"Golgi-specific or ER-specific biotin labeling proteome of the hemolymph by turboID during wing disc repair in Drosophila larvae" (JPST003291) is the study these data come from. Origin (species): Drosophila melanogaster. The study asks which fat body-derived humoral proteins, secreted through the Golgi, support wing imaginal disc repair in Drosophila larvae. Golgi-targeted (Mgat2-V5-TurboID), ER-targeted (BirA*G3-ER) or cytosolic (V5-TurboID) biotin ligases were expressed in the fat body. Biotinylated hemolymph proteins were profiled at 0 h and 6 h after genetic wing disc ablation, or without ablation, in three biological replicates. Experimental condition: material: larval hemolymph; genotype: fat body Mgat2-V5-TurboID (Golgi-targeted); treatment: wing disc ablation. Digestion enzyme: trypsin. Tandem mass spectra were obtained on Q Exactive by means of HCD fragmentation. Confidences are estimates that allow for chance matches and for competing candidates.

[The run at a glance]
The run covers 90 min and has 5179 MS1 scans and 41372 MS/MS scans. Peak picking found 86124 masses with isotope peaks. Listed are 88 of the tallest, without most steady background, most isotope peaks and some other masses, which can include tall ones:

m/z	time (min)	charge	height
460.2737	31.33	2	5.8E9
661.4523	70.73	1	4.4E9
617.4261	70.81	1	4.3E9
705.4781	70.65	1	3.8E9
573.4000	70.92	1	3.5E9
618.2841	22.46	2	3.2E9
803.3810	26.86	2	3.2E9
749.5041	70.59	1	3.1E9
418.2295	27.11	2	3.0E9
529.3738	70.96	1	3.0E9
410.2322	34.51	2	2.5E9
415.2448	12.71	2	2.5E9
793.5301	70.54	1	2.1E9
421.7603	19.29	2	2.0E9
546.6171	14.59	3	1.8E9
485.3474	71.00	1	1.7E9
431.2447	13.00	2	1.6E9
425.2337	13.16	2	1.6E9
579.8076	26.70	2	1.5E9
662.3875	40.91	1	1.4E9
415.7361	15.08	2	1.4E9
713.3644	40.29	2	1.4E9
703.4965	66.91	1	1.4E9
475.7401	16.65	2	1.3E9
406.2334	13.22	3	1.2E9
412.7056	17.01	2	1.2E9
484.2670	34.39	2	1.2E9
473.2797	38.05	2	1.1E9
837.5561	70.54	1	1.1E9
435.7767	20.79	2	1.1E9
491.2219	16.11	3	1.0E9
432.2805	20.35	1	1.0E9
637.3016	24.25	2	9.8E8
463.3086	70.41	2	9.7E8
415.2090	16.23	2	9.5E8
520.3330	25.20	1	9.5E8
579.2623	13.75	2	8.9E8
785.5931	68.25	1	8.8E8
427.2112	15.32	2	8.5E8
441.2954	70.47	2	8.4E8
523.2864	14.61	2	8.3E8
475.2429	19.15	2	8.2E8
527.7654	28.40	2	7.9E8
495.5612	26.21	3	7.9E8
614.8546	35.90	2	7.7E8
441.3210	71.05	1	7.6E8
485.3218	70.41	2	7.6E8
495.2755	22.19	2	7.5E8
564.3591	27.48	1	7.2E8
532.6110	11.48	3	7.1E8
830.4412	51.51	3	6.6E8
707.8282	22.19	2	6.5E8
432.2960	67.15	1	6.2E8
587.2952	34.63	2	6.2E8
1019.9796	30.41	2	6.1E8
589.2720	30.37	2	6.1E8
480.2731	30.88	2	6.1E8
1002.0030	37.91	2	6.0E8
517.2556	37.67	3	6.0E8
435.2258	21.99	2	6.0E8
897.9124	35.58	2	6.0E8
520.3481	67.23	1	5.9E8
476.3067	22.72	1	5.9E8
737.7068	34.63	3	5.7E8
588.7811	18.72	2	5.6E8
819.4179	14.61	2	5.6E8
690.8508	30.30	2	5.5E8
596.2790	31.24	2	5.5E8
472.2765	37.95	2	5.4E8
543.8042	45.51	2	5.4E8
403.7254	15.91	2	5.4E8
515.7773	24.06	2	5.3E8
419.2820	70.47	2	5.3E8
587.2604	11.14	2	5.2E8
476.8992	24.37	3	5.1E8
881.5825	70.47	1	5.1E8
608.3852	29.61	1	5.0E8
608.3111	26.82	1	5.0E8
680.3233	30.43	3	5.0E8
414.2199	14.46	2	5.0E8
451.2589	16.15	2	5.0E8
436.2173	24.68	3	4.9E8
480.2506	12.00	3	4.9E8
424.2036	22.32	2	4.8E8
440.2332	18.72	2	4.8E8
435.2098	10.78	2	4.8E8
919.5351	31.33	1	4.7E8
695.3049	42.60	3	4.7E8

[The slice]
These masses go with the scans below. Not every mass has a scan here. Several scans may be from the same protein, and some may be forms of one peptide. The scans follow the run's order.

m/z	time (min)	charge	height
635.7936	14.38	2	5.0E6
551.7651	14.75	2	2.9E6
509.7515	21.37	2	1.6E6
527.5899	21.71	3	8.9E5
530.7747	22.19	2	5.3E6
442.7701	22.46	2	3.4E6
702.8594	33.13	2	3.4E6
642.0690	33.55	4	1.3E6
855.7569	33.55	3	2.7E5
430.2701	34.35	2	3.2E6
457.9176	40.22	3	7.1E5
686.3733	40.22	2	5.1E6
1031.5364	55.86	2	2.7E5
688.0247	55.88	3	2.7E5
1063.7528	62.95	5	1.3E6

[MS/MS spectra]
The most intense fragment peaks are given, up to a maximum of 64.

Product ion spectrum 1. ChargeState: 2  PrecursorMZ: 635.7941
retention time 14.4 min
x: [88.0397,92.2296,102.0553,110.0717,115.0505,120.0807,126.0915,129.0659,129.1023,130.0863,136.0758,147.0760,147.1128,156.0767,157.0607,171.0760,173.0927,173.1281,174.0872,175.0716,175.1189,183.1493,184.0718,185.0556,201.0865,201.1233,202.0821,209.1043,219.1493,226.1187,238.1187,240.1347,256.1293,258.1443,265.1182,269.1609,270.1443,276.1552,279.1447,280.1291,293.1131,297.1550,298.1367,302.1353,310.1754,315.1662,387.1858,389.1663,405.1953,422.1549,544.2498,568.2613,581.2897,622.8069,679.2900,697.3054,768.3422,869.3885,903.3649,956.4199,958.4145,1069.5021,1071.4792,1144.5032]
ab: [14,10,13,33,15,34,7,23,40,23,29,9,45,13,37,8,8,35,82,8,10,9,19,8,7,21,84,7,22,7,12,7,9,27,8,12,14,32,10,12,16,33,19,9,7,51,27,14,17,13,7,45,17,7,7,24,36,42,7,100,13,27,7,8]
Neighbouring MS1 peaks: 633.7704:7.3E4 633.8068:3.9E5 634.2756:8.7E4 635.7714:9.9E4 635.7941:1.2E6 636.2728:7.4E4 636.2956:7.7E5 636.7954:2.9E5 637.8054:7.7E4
Assigned peaks: 147.1128 y1, 276.1552 y2, 405.1953 y3, 568.2613 y4, 697.3054 y5, 768.3422 y6, 869.3885 y7, 956.4199 y8, 1069.5021 y9, 202.0821 b2, 315.1662 b3, 129.1023 y1-H2O, 130.0863 y1-NH3, 258.1443 y2-H2O, 387.1858 y3-H2O, 679.2900 y5-H2O, 184.0718 b2-H2O, 185.0556 b2-NH3, 297.1550 b3-H2O, 298.1367 b3-NH3, 174.0872 a2, 173.0927 int(TA), 173.1281 int(SL-CO), 201.0865 int(AE), 201.1233 int(SL), 265.1182 int(EY-CO), 293.1131 int(EY), 302.1353 int(TAE), 389.1663 int(STAE), 422.1549 int(EYE), 102.0553 Imm-E, 136.0758 Imm-Y
Peptide: NSLSTAEYEEK - 99%

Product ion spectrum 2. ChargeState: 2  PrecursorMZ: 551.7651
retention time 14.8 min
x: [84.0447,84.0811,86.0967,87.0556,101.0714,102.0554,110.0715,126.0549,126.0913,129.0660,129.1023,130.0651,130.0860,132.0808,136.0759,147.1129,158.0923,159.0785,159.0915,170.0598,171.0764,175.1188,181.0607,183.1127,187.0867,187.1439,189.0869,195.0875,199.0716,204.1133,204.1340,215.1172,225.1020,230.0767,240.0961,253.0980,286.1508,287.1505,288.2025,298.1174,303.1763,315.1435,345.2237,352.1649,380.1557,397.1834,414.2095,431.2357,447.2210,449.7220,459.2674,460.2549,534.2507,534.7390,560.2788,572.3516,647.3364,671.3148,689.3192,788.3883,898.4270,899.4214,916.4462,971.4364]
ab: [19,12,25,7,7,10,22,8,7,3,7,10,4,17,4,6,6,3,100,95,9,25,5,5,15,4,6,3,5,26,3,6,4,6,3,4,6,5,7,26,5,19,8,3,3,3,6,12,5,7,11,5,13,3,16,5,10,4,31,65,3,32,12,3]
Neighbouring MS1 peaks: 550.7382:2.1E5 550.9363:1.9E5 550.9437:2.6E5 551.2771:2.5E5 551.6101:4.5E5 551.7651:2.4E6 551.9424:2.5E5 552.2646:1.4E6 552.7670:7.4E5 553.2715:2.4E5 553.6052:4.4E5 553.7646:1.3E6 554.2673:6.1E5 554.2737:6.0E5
Assigned peaks: 175.1188 y1, 303.1763 y2, 431.2357 y3, 560.2788 y4, 689.3192 y5, 788.3883 y6, 916.4462 y7, 315.1435 b2, 414.2095 b3, 158.0923 y1-NH3, 286.1508 y2-NH3, 671.3148 y5-H2O, 898.4270 y7-H2O, 899.4214 y7-NH3, 449.7220 y7-H2O^2, 298.1174 b2-NH3, 397.1834 b3-NH3, 287.1505 a2, 84.0447 Imm-E-H2O, 101.0714 Imm-Q, 102.0554 Imm-E, 159.0915 Imm-W
Peptide: WQVEEQQR - 99%

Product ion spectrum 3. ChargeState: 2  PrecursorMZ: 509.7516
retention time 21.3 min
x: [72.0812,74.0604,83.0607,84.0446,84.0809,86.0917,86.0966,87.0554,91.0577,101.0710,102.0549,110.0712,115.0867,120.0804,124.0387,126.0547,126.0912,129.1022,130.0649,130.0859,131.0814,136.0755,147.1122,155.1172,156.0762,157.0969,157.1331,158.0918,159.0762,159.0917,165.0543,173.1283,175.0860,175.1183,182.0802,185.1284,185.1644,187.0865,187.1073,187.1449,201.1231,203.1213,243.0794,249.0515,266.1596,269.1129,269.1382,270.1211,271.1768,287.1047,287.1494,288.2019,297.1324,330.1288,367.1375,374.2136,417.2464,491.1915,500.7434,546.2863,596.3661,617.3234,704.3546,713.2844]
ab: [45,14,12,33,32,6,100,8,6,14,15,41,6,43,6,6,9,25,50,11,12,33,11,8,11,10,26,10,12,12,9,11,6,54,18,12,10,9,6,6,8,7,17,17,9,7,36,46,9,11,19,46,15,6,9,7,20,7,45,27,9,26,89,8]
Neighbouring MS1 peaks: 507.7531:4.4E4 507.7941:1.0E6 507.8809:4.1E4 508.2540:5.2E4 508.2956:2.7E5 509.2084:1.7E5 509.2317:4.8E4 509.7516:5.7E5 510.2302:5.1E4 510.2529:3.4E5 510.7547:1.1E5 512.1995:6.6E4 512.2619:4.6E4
Assigned peaks: 175.1183 y1, 288.2019 y2, 417.2464 y3, 546.2863 y4, 617.3234 y5, 704.3546 y6, 158.0918 y1-NH3, 271.1768 y2-NH3, 297.1324 b2-H2O, 713.2844 b6-H2O, 101.0710 a1, 287.1494 a2, 500.7434 precursor-H2O^2, 330.1288 int(AEE), 84.0446 Imm-E-H2O, 86.0966 Imm-L/I, 102.0549 Imm-E, 159.0917 Imm-W
Peptide: QWSAEELR - 99%

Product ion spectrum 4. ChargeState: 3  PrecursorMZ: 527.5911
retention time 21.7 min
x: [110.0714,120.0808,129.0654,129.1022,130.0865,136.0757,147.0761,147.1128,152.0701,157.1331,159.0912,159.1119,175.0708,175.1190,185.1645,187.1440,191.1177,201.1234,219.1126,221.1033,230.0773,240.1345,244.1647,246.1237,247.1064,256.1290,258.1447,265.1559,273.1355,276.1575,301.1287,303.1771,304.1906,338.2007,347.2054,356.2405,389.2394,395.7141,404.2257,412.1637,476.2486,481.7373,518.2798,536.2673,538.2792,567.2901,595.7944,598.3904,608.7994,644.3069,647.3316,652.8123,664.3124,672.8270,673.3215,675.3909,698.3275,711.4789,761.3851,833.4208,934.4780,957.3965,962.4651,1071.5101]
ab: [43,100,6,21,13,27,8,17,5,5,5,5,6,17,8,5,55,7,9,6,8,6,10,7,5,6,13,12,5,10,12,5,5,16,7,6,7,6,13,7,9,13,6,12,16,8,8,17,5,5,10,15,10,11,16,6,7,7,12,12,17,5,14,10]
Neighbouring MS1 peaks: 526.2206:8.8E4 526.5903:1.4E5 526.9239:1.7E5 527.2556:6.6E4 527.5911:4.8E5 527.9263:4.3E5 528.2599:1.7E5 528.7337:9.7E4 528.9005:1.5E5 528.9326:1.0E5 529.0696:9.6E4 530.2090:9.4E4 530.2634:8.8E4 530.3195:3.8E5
Assigned peaks: 147.1128 y1, 276.1575 y2, 389.2394 y3, 518.2798 y4, 647.3316 y5, 833.4208 y7, 934.4780 y8, 536.2673 y9^2, 219.1126 b2, 129.1022 y1-H2O, 130.0865 y1-NH3, 258.1447 y2-H2O, 608.7994 y10-H2O^2, 672.8270 y11-H2O^2, 673.3215 y11-NH3^2, 644.3069 b11-H2O^2, 191.1177 a2, 273.1355 int(YH-CO), 301.1287 int(YH), 110.0714 Imm-H, 120.0808 Imm-F, 136.0757 Imm-Y
Peptide: AFQYHTSVEEIEK - 99%

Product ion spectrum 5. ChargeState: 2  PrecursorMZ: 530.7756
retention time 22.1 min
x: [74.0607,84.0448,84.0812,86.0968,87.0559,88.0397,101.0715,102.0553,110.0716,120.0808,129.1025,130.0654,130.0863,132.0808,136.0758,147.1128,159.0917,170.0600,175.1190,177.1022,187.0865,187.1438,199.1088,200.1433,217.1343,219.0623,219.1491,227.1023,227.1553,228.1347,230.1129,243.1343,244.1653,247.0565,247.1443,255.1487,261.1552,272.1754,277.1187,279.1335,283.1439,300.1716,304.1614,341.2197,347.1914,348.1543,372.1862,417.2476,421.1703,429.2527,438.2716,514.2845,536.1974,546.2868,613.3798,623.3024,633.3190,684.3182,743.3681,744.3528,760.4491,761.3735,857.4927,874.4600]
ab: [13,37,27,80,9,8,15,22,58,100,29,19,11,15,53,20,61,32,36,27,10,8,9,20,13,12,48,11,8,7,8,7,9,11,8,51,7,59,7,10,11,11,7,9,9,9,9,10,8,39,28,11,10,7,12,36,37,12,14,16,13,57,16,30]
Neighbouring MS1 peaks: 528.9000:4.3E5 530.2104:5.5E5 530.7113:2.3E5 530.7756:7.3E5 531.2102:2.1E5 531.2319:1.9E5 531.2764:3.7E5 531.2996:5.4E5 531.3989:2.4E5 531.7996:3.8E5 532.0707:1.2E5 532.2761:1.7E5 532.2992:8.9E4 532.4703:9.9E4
Assigned peaks: 175.1190 y1, 304.1614 y2, 417.2476 y3, 546.2868 y4, 633.3190 y5, 761.3735 y6, 874.4600 y7, 300.1716 b2, 743.3681 y6-H2O, 744.3528 y6-NH3, 372.1862 y6-H2O^2, 272.1754 a2, 84.0448 Imm-E-H2O, 86.0968 Imm-L/I, 101.0715 Imm-Q, 102.0553 Imm-E, 159.0917 Imm-W
Peptide: WLQSEIER - 99%

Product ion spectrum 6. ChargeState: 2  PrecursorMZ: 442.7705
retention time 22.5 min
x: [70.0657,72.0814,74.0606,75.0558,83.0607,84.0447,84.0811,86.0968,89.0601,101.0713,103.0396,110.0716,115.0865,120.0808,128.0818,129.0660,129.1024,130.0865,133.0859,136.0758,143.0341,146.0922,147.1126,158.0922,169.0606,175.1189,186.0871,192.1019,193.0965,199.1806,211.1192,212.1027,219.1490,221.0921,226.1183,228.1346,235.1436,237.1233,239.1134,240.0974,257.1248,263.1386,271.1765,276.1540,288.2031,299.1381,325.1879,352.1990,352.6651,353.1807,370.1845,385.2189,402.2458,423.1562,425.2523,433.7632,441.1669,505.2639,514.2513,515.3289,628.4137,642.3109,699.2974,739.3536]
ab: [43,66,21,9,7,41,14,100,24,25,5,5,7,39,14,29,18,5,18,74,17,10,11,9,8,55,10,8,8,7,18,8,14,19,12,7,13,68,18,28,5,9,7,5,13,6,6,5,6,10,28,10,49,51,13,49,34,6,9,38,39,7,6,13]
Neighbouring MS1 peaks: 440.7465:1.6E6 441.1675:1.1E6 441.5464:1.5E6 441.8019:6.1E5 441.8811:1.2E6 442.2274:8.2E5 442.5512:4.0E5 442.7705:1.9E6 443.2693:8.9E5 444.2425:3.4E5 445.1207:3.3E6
Assigned peaks: 175.1189 y1, 288.2031 y2, 402.2458 y3, 515.3289 y4, 628.4137 y5, 257.1248 b2, 158.0922 y1-NH3, 271.1765 y2-NH3, 385.2189 y3-NH3, 239.1134 b2-H2O, 240.0974 b2-NH3, 352.1990 b3-H2O, 353.1807 b3-NH3, 101.0713 a1, 433.7632 precursor-H2O^2, 84.0447 Imm-Q-NH3, 86.0968 Imm-L/I
Peptide: QQLINLR - 99%

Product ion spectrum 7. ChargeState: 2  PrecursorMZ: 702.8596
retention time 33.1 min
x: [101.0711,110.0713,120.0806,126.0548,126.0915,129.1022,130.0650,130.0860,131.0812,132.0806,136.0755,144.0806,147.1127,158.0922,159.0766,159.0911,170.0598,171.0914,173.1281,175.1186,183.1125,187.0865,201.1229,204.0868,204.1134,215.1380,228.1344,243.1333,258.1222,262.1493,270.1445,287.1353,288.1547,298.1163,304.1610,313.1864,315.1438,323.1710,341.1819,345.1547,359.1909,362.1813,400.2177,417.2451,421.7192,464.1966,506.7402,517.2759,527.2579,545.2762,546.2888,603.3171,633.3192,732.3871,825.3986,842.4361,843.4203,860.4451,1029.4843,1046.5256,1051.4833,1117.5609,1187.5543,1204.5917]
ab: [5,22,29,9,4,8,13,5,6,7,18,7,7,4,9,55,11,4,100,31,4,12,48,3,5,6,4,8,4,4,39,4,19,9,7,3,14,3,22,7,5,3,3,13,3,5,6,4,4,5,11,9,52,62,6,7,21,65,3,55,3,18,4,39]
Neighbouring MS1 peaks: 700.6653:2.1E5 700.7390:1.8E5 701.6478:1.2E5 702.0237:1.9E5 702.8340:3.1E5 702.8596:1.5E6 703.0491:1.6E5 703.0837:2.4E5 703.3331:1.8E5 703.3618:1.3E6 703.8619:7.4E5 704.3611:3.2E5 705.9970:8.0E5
Assigned peaks: 175.1186 y1, 304.1610 y2, 417.2451 y3, 546.2888 y4, 633.3192 y5, 732.3871 y6, 860.4451 y7, 1046.5256 y8, 1117.5609 y9, 1204.5917 y10, 201.1229 b2, 288.1547 b3, 359.1909 b4, 545.2762 b5, 158.0922 y1-NH3, 287.1353 y2-NH3, 400.2177 y3-NH3, 842.4361 y7-H2O, 843.4203 y7-NH3, 421.7192 y7-H2O^2, 183.1125 b2-H2O, 270.1445 b3-H2O, 341.1819 b4-H2O, 527.2579 b5-H2O, 173.1281 a2, 517.2759 a5, 131.0812 int(SA-CO), 159.0766 int(SA), 215.1380 int(EL-CO), 228.1344 int(QV), 243.1333 int(EL), 258.1222 int(AW), 315.1438 int(WQ), 345.1547 int(SAW), 101.0711 Imm-Q, 159.0911 Imm-W
Peptide: SLSAWQVSELER - 99%

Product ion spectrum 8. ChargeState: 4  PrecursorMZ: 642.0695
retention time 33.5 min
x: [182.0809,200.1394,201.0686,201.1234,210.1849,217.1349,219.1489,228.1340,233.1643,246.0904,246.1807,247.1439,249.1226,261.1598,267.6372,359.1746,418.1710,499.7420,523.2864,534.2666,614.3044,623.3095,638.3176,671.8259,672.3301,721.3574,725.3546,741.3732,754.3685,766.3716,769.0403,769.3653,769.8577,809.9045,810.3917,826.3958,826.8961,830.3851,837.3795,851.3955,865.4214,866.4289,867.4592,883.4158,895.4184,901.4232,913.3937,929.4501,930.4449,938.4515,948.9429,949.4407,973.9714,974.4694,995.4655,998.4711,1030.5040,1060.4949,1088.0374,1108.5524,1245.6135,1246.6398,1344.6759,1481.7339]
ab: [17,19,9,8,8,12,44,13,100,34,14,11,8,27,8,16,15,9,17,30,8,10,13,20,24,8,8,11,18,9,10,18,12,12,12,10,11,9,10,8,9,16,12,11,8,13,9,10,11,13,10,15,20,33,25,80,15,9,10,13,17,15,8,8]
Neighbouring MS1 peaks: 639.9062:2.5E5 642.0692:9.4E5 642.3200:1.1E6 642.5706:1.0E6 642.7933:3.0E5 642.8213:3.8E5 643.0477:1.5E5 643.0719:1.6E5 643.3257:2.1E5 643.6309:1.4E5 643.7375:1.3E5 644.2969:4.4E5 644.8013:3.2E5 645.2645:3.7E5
Assigned peaks: 246.1807 y2, 523.2864 y4, 638.3176 y5, 866.4289 y7, 995.4655 y8, 1108.5524 y9, 1245.6135 y10, 623.3095 y10^2, 1344.6759 y11, 1481.7339 y12, 741.3732 y12^2, 809.9045 y13^2, 938.4515 y15^2, 973.9714 y16^2, 1030.5040 y17^2, 725.3546 y18^3, 769.0403 y19^3, 261.1598 b2, 614.3044 y10-H2O^2, 865.4214 y14-NH3^2, 929.4501 b8-H2O, 930.4449 b8-NH3, 233.1643 a2, 359.1746 int(LMN), 974.4694 y16^2+i
Peptide: FLMNLAEQHHVHIEEVDNYVK - 99%

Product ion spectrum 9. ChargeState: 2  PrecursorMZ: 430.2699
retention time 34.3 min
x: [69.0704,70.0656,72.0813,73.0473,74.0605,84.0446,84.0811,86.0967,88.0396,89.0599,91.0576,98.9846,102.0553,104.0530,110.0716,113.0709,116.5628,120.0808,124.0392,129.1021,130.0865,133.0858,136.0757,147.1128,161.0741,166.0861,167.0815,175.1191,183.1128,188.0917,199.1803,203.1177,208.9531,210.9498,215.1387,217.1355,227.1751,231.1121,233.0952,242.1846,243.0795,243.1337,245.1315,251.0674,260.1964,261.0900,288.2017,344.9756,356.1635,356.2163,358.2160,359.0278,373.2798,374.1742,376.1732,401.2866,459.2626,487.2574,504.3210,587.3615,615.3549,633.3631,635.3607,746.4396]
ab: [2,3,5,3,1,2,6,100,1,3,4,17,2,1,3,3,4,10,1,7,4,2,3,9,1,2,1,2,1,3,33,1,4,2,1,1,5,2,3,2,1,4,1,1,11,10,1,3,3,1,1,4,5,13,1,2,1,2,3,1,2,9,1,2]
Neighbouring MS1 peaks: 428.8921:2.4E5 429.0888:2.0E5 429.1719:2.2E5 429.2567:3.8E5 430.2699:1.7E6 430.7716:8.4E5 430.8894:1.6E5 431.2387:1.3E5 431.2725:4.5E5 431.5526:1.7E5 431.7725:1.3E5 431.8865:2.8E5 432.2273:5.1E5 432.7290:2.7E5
Assigned peaks: 147.1128 y1, 260.1964 y2, 373.2798 y3, 504.3210 y4, 633.3631 y5, 746.4396 y6, 227.1751 b2, 356.2163 b3, 487.2574 b4, 129.1021 y1-H2O, 130.0865 y1-NH3, 242.1846 y2-H2O, 615.3549 y5-H2O, 199.1803 a2, 459.2626 a4, 215.1387 int(IE-CO), 217.1355 int(ML-CO), 233.0952 int(EM-CO), 243.0795 int(EM-H2O), 243.1337 int(IE), 245.1315 int(ML), 261.0900 int(EM), 356.1635 int(IEM-H2O), 358.2160 int(MLL), 374.1742 int(IEM), 84.0446 Imm-E-H2O, 84.0811 Imm-K-NH3, 86.0967 Imm-L/I, 102.0553 Imm-E, 104.0530 Imm-M
Peptide: LIEMLLK - 99%

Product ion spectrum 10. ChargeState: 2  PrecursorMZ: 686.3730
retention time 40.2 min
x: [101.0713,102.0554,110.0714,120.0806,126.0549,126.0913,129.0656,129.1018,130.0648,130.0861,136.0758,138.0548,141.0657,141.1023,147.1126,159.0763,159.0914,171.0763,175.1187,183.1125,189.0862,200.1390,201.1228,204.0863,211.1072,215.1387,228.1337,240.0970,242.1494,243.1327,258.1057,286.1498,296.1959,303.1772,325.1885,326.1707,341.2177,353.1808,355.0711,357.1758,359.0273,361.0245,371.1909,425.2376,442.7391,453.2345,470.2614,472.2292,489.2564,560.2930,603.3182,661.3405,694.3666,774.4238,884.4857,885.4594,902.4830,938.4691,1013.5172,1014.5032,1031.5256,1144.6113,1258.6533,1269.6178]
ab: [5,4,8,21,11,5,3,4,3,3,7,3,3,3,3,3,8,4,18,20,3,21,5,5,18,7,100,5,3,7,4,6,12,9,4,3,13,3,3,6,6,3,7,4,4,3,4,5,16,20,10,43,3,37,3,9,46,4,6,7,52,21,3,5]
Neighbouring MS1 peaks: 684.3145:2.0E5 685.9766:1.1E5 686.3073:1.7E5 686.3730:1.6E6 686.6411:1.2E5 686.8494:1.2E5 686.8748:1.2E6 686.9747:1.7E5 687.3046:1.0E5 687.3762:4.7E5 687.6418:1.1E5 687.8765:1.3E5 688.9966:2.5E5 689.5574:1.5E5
Assigned peaks: 175.1187 y1, 303.1772 y2, 489.2564 y3, 560.2930 y4, 661.3405 y5, 774.4238 y6, 902.4830 y7, 1031.5256 y8, 1144.6113 y9, 1258.6533 y10, 228.1337 b2, 341.2177 b3, 470.2614 b4, 286.1498 y2-NH3, 472.2292 y3-NH3, 885.4594 y7-NH3, 442.7391 y7-H2O^2, 1013.5172 y8-H2O, 1014.5032 y8-NH3, 211.1072 b2-NH3, 453.2345 b4-NH3, 200.1390 a2, 215.1387 int(LT), 240.0970 int(EQ-H2O), 242.1494 int(QL), 243.1327 int(IE), 258.1057 int(EQ), 353.1808 int(IEQ-H2O), 357.1758 int(NIE), 371.1909 int(IEQ), 101.0713 Imm-Q, 102.0554 Imm-E, 159.0914 Imm-W
Peptide: LNIEQLTAWQR - 99%

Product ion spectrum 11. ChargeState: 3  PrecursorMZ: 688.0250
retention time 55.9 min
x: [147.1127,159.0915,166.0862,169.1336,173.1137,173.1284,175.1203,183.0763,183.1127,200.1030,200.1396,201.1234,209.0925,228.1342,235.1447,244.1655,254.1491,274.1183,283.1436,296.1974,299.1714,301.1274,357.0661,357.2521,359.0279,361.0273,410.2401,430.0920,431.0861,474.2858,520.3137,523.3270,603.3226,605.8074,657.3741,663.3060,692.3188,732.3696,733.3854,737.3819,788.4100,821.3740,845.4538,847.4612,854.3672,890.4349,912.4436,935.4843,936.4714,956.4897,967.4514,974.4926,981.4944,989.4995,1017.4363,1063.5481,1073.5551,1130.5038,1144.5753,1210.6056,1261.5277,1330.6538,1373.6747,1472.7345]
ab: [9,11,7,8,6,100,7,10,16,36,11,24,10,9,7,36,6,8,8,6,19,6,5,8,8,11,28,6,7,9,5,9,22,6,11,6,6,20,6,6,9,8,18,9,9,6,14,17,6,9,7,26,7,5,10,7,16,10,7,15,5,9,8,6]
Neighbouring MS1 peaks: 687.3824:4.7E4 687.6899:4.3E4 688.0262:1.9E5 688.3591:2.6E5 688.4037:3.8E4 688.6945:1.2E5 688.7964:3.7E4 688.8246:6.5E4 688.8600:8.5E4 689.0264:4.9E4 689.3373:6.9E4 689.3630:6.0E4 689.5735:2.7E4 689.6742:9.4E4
Assigned peaks: 175.1203 y1, 474.2858 y3, 603.3226 y4, 732.3696 y5, 845.4538 y6, 974.4926 y7, 1073.5551 y8, 299.1714 b3, 890.4349 b8, 989.4995 b9, 956.4897 y7-H2O, 159.0915 Imm-W
Peptide: LANQYSVNVVEIEEWLR - 99%

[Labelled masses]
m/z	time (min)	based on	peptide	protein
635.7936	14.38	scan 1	NSLSTAEYEEK	Tig
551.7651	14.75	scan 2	WQVEEQQR	Tig
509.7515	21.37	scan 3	QWSAEELR	Tig
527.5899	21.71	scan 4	AFQYHTSVEEIEK	Tig
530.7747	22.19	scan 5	WLQSEIER	Tig
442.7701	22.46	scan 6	QQLINLR	Tig
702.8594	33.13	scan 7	SLSAWQVSELER	Tig
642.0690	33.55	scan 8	FLMNLAEQHHVHIEEVDNYVK	Tig
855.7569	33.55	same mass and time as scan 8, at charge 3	FLMNLAEQHHVHIEEVDNYVK	Tig
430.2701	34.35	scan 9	LIEMLLK	Tig
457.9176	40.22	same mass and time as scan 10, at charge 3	LNIEQLTAWQR	Tig
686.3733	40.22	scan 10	LNIEQLTAWQR	Tig
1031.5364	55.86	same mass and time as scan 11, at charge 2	LANQYSVNVVEIEEWLR	Tig
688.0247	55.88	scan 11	LANQYSVNVVEIEEWLR	Tig
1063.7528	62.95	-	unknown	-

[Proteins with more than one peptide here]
- Scans 1, 2, 3, 4, 5, 6, 7, 8, 9, 10 and 11: 11 peptides of Tiggrin (Tig, Q9VMD9). These scans cover residues 1090-1097, 1111-1131, 1138-1148, 1179-1199, 1236-1246, 1289-1300, 1330-1353 and 1366-1380 of its 2188 residues.